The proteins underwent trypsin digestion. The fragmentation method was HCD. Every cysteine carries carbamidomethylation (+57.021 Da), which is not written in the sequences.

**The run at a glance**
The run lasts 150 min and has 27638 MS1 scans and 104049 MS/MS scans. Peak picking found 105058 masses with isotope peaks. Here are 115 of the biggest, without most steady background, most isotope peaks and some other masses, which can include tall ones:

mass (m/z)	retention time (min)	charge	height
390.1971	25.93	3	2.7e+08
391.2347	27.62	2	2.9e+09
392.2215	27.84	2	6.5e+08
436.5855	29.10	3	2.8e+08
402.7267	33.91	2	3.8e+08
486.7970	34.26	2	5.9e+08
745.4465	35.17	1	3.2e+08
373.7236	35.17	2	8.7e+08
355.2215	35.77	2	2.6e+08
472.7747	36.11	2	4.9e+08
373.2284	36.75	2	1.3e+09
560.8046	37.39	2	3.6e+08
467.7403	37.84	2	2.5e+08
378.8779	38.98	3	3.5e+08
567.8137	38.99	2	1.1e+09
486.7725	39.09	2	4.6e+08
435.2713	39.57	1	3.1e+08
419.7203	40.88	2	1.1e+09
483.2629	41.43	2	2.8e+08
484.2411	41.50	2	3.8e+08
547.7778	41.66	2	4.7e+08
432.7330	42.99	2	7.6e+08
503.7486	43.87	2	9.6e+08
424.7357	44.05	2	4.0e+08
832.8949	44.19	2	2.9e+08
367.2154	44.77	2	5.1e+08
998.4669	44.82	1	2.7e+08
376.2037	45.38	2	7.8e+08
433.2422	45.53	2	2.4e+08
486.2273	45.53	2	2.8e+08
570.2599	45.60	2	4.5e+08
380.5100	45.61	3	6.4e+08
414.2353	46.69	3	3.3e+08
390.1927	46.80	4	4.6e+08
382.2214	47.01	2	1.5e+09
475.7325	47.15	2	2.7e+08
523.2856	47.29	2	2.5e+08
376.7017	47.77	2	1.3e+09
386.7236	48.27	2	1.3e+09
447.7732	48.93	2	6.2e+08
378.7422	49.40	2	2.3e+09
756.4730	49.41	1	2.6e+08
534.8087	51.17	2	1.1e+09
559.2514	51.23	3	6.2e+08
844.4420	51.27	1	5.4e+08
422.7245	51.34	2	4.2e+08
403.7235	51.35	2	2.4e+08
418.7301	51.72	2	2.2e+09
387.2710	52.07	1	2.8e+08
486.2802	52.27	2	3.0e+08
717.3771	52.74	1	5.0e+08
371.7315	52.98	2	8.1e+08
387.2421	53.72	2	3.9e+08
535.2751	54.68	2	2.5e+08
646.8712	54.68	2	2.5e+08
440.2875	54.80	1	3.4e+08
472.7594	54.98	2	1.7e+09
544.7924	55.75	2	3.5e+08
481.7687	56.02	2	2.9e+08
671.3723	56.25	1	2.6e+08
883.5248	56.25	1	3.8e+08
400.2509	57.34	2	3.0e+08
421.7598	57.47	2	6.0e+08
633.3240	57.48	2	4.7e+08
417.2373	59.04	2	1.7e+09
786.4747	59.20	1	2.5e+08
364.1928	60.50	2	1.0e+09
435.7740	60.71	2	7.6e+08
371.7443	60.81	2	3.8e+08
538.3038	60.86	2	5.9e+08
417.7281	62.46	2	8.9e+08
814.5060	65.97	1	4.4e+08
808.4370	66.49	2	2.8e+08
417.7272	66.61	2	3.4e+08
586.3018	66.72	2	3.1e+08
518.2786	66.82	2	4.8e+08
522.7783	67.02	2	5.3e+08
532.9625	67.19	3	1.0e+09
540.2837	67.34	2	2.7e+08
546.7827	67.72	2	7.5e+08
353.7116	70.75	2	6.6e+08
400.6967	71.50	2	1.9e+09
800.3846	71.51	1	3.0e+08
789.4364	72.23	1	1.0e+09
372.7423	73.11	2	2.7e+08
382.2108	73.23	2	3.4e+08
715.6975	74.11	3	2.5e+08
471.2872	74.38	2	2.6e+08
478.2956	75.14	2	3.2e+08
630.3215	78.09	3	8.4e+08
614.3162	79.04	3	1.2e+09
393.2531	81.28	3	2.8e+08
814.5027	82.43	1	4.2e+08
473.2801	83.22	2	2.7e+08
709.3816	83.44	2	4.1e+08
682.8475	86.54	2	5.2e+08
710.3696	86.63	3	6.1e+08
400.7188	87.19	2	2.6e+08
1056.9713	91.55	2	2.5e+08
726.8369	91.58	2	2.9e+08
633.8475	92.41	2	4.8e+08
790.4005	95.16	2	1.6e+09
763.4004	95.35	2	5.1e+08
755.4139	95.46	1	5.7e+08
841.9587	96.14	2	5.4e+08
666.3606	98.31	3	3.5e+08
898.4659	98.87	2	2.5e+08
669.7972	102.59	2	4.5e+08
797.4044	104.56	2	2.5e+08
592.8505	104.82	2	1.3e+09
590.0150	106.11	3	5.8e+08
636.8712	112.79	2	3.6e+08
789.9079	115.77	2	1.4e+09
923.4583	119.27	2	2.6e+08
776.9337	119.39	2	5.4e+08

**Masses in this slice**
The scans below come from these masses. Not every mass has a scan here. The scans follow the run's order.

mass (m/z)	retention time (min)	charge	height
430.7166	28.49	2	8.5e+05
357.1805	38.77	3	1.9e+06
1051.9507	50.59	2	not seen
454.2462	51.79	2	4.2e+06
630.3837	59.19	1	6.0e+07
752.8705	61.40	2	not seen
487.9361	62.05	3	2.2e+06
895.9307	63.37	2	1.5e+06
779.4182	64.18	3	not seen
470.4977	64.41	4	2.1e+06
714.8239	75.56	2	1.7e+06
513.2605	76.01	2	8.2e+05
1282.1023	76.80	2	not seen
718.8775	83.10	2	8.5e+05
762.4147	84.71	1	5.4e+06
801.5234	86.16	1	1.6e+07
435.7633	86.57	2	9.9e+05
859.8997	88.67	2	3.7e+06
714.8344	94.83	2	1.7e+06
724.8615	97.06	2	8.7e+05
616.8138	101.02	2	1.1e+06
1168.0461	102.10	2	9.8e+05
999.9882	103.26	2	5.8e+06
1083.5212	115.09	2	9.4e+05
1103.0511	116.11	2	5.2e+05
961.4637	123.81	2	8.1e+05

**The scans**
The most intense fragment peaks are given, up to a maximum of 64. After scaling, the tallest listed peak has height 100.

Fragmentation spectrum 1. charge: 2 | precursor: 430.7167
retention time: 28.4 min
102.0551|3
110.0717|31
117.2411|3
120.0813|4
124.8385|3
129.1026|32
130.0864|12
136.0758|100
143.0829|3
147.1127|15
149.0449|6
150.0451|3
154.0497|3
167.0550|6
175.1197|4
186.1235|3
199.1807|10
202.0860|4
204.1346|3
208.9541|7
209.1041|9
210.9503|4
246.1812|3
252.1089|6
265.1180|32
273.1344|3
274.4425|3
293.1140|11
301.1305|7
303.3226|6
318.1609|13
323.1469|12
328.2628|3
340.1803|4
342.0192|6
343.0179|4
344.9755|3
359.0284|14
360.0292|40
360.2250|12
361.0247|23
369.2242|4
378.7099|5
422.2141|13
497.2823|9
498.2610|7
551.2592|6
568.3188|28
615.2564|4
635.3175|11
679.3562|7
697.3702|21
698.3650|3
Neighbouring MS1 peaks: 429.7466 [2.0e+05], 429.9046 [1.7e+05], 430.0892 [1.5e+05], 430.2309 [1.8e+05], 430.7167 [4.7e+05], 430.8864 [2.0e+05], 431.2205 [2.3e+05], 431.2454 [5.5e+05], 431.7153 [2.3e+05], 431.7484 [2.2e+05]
Ranking:
  YEQAPPR (likely)
Peak labels: 136.0758 -> imm Y, 265.1180 -> a2, 568.3188 -> y5, 697.3702 -> y6, 293.1140 -> b2, 679.3562 -> y6-H2O, 340.1803 -> y6-H2O^2, 175.1197 -> y1, 369.2242 -> y3, 102.0551 -> imm E

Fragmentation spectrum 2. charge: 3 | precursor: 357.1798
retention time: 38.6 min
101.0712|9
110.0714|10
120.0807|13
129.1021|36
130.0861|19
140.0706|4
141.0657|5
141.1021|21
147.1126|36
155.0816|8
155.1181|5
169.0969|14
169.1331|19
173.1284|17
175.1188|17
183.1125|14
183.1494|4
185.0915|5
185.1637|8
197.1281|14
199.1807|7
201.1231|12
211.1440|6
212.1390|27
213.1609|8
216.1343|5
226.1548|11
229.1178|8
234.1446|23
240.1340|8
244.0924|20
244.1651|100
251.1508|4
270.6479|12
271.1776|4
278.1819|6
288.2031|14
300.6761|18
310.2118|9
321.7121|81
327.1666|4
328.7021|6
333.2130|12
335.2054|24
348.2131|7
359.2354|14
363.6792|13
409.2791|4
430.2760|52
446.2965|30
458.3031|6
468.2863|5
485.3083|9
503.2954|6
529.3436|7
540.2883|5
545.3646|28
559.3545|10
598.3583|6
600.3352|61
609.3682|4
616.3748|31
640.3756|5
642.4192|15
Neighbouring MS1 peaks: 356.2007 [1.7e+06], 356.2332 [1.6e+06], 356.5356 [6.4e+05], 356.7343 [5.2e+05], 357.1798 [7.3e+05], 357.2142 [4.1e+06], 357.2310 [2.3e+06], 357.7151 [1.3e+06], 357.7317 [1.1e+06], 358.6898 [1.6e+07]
Ranking:
  ETIGEHDLR (probable)
Peak labels: 175.1188 -> y1, 288.2031 -> y2, 363.6792 -> y6^2, 270.6479 -> y4^2, 110.0714 -> imm H, 540.2883 -> y4, 271.1776 -> y2-NH3

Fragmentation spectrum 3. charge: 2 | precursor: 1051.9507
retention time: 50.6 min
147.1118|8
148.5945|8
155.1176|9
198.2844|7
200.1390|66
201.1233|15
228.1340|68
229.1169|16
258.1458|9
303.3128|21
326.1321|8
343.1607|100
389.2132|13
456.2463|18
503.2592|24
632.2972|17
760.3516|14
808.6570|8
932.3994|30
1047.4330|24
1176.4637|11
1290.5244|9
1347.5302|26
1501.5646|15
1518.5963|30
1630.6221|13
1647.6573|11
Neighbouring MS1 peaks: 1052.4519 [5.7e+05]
Ranking:
  NIDIEGNGNEDGDQENNQK (confident)
Peak labels: 343.1607 -> b3, 228.1340 -> b2, 200.1390 -> a2, 1518.5963 -> y14, 932.3994 -> y8, 1347.5302 -> y12, 1047.4330 -> y9, 503.2592 -> y4, 456.2463 -> b4, 632.2972 -> y5, 229.1169 -> internal ID, 201.1233 -> internal ID-CO, 1501.5646 -> y14-NH3, 760.3516 -> y6, 1630.6221 -> y15-NH3, 389.2132 -> y3, 1176.4637 -> y10, 1647.6573 -> y15, 1290.5244 -> y11, 258.1458 -> y2-NH3, 147.1118 -> y1, 326.1321 -> b3-NH3

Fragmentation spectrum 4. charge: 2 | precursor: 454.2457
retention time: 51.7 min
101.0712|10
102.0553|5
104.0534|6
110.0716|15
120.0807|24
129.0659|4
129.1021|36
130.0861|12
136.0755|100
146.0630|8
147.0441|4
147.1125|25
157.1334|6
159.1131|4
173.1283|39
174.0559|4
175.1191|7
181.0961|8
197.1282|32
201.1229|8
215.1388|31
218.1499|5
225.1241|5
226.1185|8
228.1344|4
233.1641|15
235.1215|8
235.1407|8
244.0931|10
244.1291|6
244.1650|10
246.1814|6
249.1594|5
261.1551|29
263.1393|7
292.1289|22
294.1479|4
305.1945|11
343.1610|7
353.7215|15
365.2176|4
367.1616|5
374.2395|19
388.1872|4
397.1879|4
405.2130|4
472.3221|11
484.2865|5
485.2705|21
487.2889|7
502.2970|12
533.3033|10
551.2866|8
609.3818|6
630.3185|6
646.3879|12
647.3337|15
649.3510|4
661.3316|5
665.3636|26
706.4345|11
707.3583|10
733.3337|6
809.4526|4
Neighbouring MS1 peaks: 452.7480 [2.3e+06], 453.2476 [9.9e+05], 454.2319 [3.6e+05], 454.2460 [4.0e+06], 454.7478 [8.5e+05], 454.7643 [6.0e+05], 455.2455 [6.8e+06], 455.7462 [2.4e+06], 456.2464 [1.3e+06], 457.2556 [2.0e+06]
Ranking:
  ELYQINK (probable)
Peak labels: 136.0755 -> imm Y, 129.1021 -> y1-H2O, 215.1388 -> a2, 261.1551 -> y2, 665.3636 -> y5, 147.1125 -> y1, 292.1289 -> internal YQ, 485.2705 -> y4-NH3, 374.2395 -> y3, 647.3337 -> b5, 502.2970 -> y4, 130.0861 -> y1-NH3, 101.0712 -> imm Q, 244.1291 -> y2-NH3, 484.2865 -> y4-H2O, 102.0553 -> a1, 225.1241 -> b2-H2O, 388.1872 -> b3-H2O, 405.2130 -> internal LYQ, 228.1344 -> internal IN

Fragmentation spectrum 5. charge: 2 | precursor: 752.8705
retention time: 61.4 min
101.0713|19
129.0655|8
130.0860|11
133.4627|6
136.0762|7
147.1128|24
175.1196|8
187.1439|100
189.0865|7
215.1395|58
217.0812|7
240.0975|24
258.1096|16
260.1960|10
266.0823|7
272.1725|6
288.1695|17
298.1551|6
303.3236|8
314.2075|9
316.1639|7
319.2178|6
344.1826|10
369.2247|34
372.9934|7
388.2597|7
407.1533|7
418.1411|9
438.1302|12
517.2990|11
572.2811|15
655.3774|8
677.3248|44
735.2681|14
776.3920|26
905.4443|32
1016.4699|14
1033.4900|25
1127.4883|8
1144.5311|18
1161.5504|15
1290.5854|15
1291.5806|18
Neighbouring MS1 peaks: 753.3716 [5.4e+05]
Ranking:
  TLEQQEVCEQLK (confident)
Peak labels: 187.1439 -> a2, 215.1395 -> b2, 677.3248 -> y5, 905.4443 -> y7, 776.3920 -> y6, 1033.4900 -> y8, 240.0975 -> internal EQ-H2O, 147.1128 -> y1, 101.0713 -> imm Q, 1144.5311 -> y9-NH3, 1291.5806 -> y10 iso1, 258.1096 -> internal EQ, 572.2811 -> y9-H2O^2, 1290.5854 -> y10, 1161.5504 -> y9, 1016.4699 -> y8-NH3, 130.0860 -> y1-NH3, 517.2990 -> y4, 260.1960 -> y2, 344.1826 -> b3, 418.1411 -> internal CEQ, 388.2597 -> y3

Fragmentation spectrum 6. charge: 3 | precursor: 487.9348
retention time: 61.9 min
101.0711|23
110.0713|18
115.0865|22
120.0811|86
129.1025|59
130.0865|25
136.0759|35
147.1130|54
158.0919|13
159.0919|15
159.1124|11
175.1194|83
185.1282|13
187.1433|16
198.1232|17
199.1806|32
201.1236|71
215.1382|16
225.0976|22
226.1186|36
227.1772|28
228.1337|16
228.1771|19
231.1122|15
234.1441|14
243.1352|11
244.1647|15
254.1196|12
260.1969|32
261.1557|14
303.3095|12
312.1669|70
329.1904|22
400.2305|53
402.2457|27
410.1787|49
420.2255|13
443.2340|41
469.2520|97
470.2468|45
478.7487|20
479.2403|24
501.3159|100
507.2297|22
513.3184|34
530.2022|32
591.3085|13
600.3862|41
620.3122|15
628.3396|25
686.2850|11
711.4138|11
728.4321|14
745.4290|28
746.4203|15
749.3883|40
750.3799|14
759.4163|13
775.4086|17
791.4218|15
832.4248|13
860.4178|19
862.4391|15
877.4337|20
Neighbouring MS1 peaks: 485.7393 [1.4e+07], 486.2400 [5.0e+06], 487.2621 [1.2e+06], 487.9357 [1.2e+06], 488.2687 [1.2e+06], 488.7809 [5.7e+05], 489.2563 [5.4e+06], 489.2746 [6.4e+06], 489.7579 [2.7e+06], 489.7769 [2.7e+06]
Ranking:
  SHNAPLNQVVNLR (confident)
Peak labels: 501.3159 -> y4, 175.1194 -> y1, 410.1787 -> b4, 600.3862 -> y5, 402.2457 -> y3, 101.0711 -> imm Q, 507.2297 -> b5, 225.0976 -> b2, 110.0713 -> imm H, 620.3122 -> b6, 728.4321 -> y6, 158.0919 -> y1-NH3, 254.1196 -> b5^2, 711.4138 -> y6-NH3

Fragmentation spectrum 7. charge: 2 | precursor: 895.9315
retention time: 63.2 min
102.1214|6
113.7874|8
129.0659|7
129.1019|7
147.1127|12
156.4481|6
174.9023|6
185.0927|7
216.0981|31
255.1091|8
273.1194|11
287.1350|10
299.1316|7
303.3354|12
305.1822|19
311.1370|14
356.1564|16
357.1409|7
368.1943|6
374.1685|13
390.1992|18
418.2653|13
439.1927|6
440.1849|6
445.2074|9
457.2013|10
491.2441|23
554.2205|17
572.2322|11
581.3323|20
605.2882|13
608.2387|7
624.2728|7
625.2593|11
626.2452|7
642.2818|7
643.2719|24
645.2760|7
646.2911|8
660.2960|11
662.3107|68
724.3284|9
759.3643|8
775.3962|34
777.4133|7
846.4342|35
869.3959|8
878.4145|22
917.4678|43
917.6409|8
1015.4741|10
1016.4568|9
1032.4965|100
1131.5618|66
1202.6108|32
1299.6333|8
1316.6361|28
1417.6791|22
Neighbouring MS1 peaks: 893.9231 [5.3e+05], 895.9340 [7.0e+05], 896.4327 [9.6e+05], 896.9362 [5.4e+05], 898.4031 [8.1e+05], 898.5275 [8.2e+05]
Ranking:
  TNGTTNAVDAALGNTNEK (confident)
Peak labels: 1032.4965 -> y10, 662.3107 -> y6, 1131.5618 -> y11, 917.4678 -> y9, 846.4342 -> y8, 775.3962 -> y7, 1202.6108 -> y12, 216.0981 -> b2, 1316.6361 -> y13, 643.2719 -> b7-NH3, 491.2441 -> y4, 1417.6791 -> y14, 390.1992 -> y3, 356.1564 -> b4-H2O, 374.1685 -> b4, 605.2882 -> y5, 147.1127 -> y1, 273.1194 -> b3, 660.2960 -> b7, 572.2322 -> b6-NH3, 457.2013 -> b5-H2O, 287.1350 -> internal TNA, 1015.4741 -> y10-NH3, 1016.4568 -> b11, 255.1091 -> b3-H2O, 759.3643 -> b8, 129.1019 -> y1-H2O, 642.2818 -> b7-H2O, 645.2760 -> y6-NH3, 357.1409 -> b4-NH3

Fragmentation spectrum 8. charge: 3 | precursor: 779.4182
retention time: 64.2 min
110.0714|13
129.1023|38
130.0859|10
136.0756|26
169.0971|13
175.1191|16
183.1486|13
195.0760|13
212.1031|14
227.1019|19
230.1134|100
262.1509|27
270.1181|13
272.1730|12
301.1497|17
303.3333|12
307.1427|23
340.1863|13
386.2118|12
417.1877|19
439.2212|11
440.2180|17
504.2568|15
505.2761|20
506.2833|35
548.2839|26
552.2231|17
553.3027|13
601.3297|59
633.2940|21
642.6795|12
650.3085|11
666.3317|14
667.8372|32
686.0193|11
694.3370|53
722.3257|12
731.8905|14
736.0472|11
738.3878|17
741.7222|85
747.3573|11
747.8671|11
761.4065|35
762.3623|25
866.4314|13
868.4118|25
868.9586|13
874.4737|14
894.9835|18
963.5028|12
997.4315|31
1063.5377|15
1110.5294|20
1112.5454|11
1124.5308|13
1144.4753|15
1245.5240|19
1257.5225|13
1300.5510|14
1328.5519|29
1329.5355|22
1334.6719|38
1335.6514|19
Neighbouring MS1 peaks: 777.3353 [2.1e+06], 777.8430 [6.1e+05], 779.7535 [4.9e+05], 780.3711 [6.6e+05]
Ranking:
  IPAEHLNVKPLEEQHPLESR (confident)
Peak labels: 741.7222 -> y19^3, 601.3297 -> y5, 1334.6719 -> y11, 667.8372 -> y11^2, 262.1509 -> y2, 548.2839 -> b5, 894.9835 -> y15^2, 738.3878 -> y6, 175.1191 -> y1, 1063.5377 -> y18^2, 731.8905 -> y12^2, 874.4737 -> b8, 110.0714 -> imm H, 340.1863 -> internal PLE, 183.1486 -> a2, 1124.5308 -> y9, 866.4314 -> y7, 963.5028 -> y16^2

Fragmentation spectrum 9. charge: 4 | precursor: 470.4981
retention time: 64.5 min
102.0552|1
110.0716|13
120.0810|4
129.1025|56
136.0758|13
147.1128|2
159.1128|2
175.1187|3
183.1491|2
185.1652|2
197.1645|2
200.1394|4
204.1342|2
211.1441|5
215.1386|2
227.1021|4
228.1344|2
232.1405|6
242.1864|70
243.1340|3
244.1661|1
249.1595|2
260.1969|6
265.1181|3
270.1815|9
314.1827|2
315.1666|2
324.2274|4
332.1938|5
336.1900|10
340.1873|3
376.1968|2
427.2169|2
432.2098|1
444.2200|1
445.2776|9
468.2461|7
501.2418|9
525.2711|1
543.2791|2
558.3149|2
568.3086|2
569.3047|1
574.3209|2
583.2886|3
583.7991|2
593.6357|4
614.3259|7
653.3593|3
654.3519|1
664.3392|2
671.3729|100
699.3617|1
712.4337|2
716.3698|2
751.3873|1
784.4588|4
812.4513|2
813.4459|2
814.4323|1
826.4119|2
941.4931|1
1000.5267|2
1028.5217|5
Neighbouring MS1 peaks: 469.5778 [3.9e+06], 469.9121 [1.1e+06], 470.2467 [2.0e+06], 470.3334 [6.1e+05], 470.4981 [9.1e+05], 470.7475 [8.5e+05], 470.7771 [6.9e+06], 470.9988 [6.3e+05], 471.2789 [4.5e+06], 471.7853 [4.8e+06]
Ranking:
  VSDCVRPITVHIGPDGR via the M+1 peak (probable)
Peak labels: 110.0716 -> imm H, 501.2418 -> y5, 614.3259 -> y6, 232.1405 -> y2, 1028.5217 -> b9, 593.6357 -> y16^3, 175.1187 -> y1, 376.1968 -> y7^2, 1000.5267 -> a9, 159.1128 -> a2, 751.3873 -> y7, 444.2200 -> y4

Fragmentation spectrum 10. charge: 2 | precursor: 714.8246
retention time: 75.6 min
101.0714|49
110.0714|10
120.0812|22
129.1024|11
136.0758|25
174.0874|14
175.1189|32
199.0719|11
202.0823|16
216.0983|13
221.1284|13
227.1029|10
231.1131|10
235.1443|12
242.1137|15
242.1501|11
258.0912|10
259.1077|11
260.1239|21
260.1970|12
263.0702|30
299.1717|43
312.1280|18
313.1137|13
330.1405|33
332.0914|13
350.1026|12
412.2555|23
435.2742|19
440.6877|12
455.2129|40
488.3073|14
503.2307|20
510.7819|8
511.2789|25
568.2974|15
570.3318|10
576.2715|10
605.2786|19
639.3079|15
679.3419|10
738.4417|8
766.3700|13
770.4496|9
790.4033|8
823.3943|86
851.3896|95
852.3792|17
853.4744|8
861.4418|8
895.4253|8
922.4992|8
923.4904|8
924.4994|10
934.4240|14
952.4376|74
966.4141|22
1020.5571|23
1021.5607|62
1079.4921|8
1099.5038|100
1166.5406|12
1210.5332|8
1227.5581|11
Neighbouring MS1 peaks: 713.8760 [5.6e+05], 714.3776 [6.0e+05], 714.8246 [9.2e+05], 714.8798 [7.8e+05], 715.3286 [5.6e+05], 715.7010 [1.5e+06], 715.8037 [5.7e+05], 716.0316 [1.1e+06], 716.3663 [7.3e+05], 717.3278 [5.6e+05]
Ranking:
  NSQFEGSEDFIR (confident)
Peak labels: 1099.5038 -> y9, 823.3943 -> y7, 952.4376 -> y8, 101.0714 -> imm Q, 330.1405 -> b3, 175.1189 -> y1, 120.0812 -> imm F, 435.2742 -> y3, 605.2786 -> y10-H2O^2, 312.1280 -> b3-H2O, 202.0823 -> b2, 174.0874 -> a2, 934.4240 -> y8-H2O, 313.1137 -> b3-NH3, 766.3700 -> y6, 1227.5581 -> y10, 679.3419 -> y5, 1210.5332 -> y10-NH3

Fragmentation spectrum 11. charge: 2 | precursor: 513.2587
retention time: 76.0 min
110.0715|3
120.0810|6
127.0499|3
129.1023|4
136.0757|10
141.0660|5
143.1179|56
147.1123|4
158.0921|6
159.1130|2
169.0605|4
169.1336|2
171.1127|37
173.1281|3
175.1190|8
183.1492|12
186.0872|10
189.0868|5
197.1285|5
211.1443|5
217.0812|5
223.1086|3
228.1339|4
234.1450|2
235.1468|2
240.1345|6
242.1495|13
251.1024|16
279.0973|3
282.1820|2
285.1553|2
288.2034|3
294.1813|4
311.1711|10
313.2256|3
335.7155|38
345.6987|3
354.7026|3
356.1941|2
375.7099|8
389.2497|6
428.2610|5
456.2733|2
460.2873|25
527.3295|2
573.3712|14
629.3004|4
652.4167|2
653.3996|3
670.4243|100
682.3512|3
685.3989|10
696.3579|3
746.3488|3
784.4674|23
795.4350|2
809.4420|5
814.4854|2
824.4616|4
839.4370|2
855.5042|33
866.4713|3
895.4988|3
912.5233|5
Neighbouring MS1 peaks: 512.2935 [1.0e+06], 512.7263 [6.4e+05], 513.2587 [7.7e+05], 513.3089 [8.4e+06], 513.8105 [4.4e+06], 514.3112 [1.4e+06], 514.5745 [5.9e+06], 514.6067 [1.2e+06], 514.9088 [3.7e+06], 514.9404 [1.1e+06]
Ranking:
  SELSSLDFK (probable)
Peak labels: 120.0810 -> imm F, 217.0812 -> b2, 809.4420 -> y7, 189.0868 -> a2, 294.1813 -> y2, 129.1023 -> y1-H2O, 147.1123 -> y1, 696.3579 -> y6

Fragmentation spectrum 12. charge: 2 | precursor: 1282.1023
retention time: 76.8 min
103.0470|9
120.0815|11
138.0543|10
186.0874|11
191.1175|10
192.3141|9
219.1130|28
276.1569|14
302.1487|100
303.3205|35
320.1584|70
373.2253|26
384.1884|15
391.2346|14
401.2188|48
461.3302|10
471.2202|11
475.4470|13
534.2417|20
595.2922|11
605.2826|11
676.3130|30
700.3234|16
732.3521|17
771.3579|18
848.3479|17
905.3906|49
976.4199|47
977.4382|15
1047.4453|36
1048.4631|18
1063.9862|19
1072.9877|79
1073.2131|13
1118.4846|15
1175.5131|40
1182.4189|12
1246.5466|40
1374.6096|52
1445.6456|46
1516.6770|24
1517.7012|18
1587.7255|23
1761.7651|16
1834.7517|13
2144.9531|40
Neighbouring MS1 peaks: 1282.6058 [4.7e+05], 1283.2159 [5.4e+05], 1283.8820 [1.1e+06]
Ranking:
  FATVPTGGASSAAAGAAGAAAGGDAAEEEK (confident)
Peak labels: 302.1487 -> b3-H2O, 1072.9877 -> y26^2, 320.1584 -> b3, 1374.6096 -> y16, 905.3906 -> y9, 401.2188 -> b4-H2O, 976.4199 -> y10, 1445.6456 -> y17, 2144.9531 -> y26, 1175.5131 -> y13, 1246.5466 -> y14, 1047.4453 -> y11, 676.3130 -> y6, 219.1130 -> b2, 1516.6770 -> y18, 1587.7255 -> y19, 534.2417 -> y4, 1063.9862 -> y26-H2O^2, 848.3479 -> y8, 1761.7651 -> y21, 384.1884 -> internal PTGGA, 1118.4846 -> y12, 276.1569 -> y2, 605.2826 -> y5, 186.0874 -> internal GGA, 471.2202 -> internal PTGGAS, 120.0815 -> imm F, 191.1175 -> a2

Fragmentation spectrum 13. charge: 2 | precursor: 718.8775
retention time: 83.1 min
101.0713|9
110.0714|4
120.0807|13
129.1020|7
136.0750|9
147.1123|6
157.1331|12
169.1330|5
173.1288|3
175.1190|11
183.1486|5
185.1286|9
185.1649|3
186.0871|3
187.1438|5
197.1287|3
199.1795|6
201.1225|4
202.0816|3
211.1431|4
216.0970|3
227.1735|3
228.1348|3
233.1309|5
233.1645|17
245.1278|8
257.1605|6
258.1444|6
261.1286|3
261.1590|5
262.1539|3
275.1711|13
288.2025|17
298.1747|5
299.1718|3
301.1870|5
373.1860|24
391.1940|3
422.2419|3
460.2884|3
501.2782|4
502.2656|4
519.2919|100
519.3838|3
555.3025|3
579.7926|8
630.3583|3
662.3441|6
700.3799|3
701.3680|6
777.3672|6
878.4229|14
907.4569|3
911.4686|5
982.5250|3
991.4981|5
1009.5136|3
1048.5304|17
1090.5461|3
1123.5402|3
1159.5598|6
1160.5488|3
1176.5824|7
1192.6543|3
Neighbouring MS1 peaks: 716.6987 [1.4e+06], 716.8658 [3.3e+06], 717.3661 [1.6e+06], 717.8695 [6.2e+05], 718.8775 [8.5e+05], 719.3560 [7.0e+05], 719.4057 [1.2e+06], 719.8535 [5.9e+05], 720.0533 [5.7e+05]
Ranking:
  FIQGLTDSDATLR (confident)
Peak labels: 1048.5304 -> y10, 288.2025 -> y2, 233.1645 -> a2, 878.4229 -> y8, 120.0807 -> imm F, 175.1190 -> y1, 101.0713 -> imm Q, 579.7926 -> y11-H2O^2, 1176.5824 -> y11, 1159.5598 -> y11-NH3, 662.3441 -> y6, 777.3672 -> y7, 261.1590 -> b2, 991.4981 -> y9, 299.1718 -> internal IQG, 460.2884 -> y4

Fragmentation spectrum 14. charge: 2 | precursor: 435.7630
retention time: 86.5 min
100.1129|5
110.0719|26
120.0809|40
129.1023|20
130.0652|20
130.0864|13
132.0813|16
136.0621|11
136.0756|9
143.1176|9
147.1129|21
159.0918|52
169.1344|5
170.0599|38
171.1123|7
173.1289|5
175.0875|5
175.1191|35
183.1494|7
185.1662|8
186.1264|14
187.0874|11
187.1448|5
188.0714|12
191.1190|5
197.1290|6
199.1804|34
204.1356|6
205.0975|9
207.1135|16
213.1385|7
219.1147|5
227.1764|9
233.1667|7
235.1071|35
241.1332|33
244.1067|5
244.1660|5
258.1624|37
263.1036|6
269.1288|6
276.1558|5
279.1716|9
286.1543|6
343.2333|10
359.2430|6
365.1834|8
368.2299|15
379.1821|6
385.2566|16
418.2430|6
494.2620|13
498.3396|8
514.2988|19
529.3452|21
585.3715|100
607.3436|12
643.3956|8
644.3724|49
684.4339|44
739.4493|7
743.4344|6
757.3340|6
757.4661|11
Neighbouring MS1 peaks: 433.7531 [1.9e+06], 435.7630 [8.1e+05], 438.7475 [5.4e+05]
Ranking:
  WVSLPIR (confident)
Peak labels: 585.3715 -> y5, 159.0918 -> imm W, 684.4339 -> y6, 258.1624 -> a2, 175.1191 -> y1, 385.2566 -> y3, 368.2299 -> y3-NH3, 498.3396 -> y4, 286.1543 -> b2

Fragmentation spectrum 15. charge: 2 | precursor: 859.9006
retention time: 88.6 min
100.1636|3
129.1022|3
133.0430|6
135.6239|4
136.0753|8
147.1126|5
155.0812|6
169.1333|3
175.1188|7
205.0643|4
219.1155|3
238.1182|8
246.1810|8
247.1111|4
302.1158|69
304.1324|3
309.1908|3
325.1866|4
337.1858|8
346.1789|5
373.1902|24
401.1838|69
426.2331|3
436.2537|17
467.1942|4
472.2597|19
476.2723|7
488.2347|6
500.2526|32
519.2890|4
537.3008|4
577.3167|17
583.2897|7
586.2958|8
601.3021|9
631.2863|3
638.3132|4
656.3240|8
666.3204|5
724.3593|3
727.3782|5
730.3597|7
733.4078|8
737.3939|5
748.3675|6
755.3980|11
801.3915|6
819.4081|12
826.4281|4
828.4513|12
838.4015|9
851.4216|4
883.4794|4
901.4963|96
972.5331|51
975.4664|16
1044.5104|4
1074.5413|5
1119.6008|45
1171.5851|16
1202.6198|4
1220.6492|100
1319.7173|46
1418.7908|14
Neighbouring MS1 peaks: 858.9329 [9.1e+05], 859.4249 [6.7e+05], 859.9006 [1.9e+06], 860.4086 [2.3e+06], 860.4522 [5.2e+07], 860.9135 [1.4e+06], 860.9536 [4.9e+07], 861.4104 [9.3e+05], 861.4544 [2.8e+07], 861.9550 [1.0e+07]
Ranking:
  [Gln->pyro-Glu]-QLYCPVHNSYLADR (probable)
Peak labels: 975.4664 -> y8, 1171.5851 -> y10, 838.4015 -> y7, 136.0753 -> imm Y, 586.2958 -> y10^2, 175.1188 -> y1, 133.0430 -> imm C(cam), 488.2347 -> y8^2, 1074.5413 -> y9, 666.3204 -> y11^2, 724.3593 -> y6

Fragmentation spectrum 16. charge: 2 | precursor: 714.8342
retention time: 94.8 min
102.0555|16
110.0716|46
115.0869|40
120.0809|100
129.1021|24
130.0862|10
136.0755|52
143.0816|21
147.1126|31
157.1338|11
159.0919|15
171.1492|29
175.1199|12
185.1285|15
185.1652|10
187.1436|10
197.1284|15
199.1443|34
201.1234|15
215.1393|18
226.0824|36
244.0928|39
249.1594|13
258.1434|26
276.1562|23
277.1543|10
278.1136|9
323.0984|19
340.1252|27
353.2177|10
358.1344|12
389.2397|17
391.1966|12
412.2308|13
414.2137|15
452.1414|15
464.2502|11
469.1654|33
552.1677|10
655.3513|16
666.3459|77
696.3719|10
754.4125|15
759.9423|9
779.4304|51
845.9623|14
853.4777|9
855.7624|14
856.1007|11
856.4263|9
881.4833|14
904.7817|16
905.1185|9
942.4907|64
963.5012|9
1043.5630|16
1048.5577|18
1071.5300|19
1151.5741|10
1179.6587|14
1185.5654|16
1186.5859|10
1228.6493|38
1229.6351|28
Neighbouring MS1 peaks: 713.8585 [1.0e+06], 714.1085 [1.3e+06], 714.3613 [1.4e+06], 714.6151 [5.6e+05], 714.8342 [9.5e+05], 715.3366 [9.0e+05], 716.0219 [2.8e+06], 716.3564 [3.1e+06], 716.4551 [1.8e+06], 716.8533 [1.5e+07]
Ranking:
  ENNEYISW[Trp->Kynurenin]LEK (probable)
Peak labels: 666.3459 -> y5, 942.4907 -> y7, 136.0755 -> imm Y, 779.4304 -> y6, 244.0928 -> b2, 226.0824 -> b2-H2O, 469.1654 -> b4-H2O, 147.1126 -> y1, 340.1252 -> b3-H2O, 258.1434 -> y2-H2O, 129.1021 -> y1-H2O, 276.1562 -> y2, 1071.5300 -> y8, 389.2397 -> y3, 102.0555 -> a1, 1185.5654 -> y9, 159.0919 -> imm W, 201.1234 -> internal IS, 249.1594 -> internal YI-CO, 358.1344 -> b3, 391.1966 -> internal ISW[Trp->Kynurenin], 130.0862 -> y1-NH3, 277.1543 -> internal YI, 278.1136 -> internal SW[Trp->Kynurenin]

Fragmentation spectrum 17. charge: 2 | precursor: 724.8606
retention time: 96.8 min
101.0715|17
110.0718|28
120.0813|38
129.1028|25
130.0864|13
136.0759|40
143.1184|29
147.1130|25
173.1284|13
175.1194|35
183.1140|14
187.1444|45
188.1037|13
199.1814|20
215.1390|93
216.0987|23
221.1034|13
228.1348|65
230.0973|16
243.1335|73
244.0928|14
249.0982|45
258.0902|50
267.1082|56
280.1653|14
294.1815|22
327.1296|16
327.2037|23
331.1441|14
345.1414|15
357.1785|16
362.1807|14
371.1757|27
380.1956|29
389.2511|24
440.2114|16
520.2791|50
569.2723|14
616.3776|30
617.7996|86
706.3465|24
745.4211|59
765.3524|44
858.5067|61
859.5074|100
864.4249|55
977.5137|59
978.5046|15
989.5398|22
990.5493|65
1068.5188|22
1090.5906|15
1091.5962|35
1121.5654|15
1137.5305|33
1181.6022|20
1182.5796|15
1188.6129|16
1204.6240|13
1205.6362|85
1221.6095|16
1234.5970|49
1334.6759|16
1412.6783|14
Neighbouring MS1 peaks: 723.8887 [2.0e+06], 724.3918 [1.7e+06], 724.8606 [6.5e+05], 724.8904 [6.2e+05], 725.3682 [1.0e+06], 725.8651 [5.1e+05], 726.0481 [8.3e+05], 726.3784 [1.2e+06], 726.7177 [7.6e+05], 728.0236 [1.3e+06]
Ranking:
  TIPCIVSCLTER (probable)
Peak labels: 215.1390 -> b2, 617.7996 -> y10^2, 977.5137 -> y8, 864.4249 -> y7, 1234.5970 -> y10, 187.1444 -> a2, 765.3524 -> y6, 175.1194 -> y1, 1137.5305 -> y9, 371.1757 -> internal IPC, 294.1815 -> b3-H2O, 569.2723 -> y9^2

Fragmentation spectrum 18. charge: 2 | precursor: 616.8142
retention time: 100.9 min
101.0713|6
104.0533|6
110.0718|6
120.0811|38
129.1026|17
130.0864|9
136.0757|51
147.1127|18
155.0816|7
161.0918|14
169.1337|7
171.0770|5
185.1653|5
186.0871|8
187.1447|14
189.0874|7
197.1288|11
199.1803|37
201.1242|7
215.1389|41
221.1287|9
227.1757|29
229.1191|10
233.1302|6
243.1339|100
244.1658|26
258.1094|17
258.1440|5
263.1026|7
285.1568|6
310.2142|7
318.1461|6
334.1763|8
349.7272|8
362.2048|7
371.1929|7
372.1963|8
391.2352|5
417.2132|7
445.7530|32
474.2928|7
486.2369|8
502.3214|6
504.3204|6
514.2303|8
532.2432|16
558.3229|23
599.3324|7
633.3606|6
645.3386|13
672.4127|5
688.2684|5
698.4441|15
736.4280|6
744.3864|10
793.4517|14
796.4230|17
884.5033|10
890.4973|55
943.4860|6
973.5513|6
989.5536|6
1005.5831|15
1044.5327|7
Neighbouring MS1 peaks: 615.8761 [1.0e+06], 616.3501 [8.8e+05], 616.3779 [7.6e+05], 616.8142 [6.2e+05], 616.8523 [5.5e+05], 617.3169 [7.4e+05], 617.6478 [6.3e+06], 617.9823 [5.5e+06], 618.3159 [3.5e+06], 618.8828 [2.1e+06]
Ranking:
  TSTFYELFPK (confident)
Peak labels: 136.0757 -> imm Y, 120.0811 -> imm F, 244.1658 -> y2, 147.1127 -> y1, 129.1026 -> y1-H2O, 796.4230 -> y6, 161.0918 -> a2, 130.0864 -> y1-NH3, 189.0874 -> b2, 1044.5327 -> y8, 943.4860 -> y7, 504.3204 -> y4, 633.3606 -> y5, 391.2352 -> y3, 171.0770 -> b2-H2O

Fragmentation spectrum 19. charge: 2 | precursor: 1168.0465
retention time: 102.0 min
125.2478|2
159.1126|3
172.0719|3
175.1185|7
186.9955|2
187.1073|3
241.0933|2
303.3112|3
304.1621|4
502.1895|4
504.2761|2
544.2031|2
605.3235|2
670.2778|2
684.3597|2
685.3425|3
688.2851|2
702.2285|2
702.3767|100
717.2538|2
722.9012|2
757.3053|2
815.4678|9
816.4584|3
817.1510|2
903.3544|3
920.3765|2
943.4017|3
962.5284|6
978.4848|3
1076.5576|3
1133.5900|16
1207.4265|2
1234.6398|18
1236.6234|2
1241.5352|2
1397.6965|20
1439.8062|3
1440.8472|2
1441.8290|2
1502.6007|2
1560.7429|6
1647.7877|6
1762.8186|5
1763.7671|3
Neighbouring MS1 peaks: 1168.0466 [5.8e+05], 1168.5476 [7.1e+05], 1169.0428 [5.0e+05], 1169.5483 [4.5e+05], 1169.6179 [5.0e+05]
Ranking:
  SVNGSQDSYYTGNFIPTSLER (confident)
Peak labels: 702.3767 -> y6, 1397.6965 -> y12, 1234.6398 -> y11, 1133.5900 -> y10, 815.4678 -> y7, 175.1185 -> y1, 1647.7877 -> y14, 962.5284 -> y8, 1762.8186 -> y15, 304.1621 -> y2, 685.3425 -> y6-NH3, 159.1126 -> a2, 172.0719 -> internal NG, 187.1073 -> b2, 1076.5576 -> y9, 605.3235 -> y5, 688.2851 -> b7, 920.3765 -> b9-H2O, 504.2761 -> y4, 1502.6007 -> b14-H2O, 670.2778 -> b7-H2O, 684.3597 -> y6-H2O, 757.3053 -> b8-H2O

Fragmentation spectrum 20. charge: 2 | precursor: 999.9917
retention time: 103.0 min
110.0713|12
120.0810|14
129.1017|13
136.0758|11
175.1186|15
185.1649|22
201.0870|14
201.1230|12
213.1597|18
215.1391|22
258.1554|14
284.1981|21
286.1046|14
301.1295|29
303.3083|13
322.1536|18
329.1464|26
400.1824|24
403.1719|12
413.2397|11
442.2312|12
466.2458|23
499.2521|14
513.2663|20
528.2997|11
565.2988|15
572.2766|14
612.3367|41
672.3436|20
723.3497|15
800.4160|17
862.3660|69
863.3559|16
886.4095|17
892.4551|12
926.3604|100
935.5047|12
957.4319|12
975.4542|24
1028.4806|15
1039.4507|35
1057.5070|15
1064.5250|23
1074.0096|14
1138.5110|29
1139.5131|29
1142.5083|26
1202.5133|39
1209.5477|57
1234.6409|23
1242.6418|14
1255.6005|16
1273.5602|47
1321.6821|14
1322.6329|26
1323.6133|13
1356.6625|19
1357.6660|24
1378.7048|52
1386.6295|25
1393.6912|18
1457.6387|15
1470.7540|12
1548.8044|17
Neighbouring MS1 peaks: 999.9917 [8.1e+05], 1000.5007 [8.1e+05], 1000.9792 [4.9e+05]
Ranking:
  SSEFGLGSGIETESLSTGLK (likely)
Peak labels: 1378.7048 -> y14, 1234.6409 -> y12, 1548.8044 -> y16, 120.0810 -> imm F, 286.1046 -> b3-H2O, 1321.6821 -> y13, 129.1017 -> y1-H2O, 935.5047 -> y9

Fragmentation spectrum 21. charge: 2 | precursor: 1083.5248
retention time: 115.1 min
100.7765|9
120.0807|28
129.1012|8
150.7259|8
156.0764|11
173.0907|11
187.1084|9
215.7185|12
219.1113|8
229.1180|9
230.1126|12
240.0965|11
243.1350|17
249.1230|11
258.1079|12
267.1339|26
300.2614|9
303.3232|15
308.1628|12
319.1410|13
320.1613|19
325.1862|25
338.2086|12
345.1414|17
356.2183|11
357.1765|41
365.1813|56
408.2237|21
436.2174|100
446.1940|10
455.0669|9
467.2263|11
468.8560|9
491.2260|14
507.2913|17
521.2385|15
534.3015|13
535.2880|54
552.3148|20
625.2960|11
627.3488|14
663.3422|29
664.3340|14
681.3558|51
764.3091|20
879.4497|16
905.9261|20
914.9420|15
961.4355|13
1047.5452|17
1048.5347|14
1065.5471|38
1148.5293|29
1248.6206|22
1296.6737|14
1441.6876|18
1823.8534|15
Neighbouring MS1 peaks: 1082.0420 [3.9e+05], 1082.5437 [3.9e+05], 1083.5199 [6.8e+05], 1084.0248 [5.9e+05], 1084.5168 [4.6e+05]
Ranking:
  QPVGAVEPTSVTQDTGNFATF (probable)
Peak labels: 436.2174 -> b5-NH3, 365.1813 -> b4-NH3, 535.2880 -> b6-NH3, 681.3558 -> b7, 357.1765 -> internal GAVE, 1065.5471 -> b11, 663.3422 -> b7-H2O, 120.0807 -> imm F, 267.1339 -> y2, 325.1862 -> b3, 552.3148 -> b6, 320.1613 -> y3-H2O, 1047.5452 -> b11-H2O, 345.1414 -> internal TQD, 879.4497 -> b9, 1823.8534 -> y18-H2O, 1048.5347 -> b11-NH3, 664.3340 -> b7-NH3, 534.3015 -> b6-H2O, 319.1410 -> internal GNF, 230.1126 -> internal TQ, 308.1628 -> b3-NH3, 249.1230 -> y2-H2O, 467.2263 -> y4-H2O, 173.0907 -> internal AT, 229.1180 -> internal VE, 187.1084 -> internal SV, 219.1113 -> internal FA

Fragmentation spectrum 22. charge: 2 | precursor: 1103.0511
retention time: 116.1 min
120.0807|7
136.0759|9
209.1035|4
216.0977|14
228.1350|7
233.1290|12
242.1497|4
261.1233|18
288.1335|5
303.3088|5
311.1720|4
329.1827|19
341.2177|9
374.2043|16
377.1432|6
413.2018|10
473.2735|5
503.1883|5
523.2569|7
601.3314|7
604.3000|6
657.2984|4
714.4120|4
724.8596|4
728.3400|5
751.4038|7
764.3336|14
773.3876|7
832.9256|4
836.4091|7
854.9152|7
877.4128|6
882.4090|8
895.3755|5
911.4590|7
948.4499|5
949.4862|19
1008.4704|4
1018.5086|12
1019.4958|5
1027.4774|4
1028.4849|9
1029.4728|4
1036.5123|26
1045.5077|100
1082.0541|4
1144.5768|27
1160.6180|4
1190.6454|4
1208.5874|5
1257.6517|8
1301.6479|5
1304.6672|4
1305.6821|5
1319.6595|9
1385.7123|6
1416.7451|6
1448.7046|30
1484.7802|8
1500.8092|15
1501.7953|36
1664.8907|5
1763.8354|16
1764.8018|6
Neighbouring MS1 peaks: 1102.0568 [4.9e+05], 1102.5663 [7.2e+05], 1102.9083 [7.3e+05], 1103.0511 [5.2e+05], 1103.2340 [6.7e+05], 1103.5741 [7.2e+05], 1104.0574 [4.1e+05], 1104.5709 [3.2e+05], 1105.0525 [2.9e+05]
Ranking:
  SQLLPSLEESLIETSNSDSR (possible)
Peak labels: 329.1827 -> b3, 1763.8354 -> y16, 216.0977 -> b2, 882.4090 -> y16^2, 1208.5874 -> y11, 895.3755 -> y8, 311.1720 -> b3-H2O, 1008.4704 -> y9

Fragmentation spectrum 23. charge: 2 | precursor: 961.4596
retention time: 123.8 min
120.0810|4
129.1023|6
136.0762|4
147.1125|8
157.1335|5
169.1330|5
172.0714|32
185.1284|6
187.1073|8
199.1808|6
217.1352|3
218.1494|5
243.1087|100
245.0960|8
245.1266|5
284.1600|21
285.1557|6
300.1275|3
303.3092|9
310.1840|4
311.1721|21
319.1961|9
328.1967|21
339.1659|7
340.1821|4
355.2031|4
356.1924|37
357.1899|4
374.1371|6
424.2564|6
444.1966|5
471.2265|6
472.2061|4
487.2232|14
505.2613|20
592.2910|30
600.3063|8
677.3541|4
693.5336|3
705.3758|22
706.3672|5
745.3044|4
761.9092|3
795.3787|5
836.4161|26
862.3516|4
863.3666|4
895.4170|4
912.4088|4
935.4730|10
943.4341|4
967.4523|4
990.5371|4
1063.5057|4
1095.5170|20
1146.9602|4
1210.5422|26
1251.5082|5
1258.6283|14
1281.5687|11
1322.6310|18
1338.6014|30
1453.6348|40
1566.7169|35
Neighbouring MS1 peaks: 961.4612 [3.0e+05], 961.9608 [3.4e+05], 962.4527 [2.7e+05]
Ranking:
  GNAILDGADCVMLSGETAK (confident)
Peak labels: 243.1087 -> b3, 1453.6348 -> y14, 356.1924 -> b4, 1566.7169 -> y15, 172.0714 -> b2, 1338.6014 -> y13, 592.2910 -> y6, 1210.5422 -> y11, 836.4161 -> y8, 705.3758 -> y7, 328.1967 -> a4, 505.2613 -> y5, 1095.5170 -> y10, 1281.5687 -> y12, 319.1961 -> y3, 147.1125 -> y1, 339.1659 -> b4-NH3, 129.1023 -> y1-H2O, 185.1284 -> internal AI, 157.1335 -> internal AI-CO, 218.1494 -> y2

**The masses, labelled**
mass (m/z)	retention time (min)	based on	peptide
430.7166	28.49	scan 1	YEQAPPR (uncertain)
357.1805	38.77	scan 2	ETIGEHDLR
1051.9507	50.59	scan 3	NIDIEGNGNEDGDQENNQK
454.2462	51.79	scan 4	ELYQINK
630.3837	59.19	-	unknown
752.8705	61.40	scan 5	TLEQQEVCEQLK
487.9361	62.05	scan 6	SHNAPLNQVVNLR
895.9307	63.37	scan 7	TNGTTNAVDAALGNTNEK
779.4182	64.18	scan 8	IPAEHLNVKPLEEQHPLESR
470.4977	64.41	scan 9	VSDCVRPITVHIGPDGR via the M+1 peak
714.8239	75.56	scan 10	NSQFEGSEDFIR
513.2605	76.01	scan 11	SELSSLDFK
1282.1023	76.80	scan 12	FATVPTGGASSAAAGAAGAAAGGDAAEEEK
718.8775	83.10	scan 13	FIQGLTDSDATLR
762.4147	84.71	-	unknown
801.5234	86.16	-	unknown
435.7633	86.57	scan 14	WVSLPIR
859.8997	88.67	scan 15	[Gln->pyro-Glu]-QLYCPVHNSYLADR
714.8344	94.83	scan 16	ENNEYISW[Trp->Kynurenin]LEK
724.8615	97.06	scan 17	TIPCIVSCLTER
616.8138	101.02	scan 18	TSTFYELFPK
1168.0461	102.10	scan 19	SVNGSQDSYYTGNFIPTSLER
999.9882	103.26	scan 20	SSEFGLGSGIETESLSTGLK (uncertain)
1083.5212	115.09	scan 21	QPVGAVEPTSVTQDTGNFATF
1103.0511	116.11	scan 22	SQLLPSLEESLIETSNSDSR (uncertain)
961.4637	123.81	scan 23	GNAILDGADCVMLSGETAK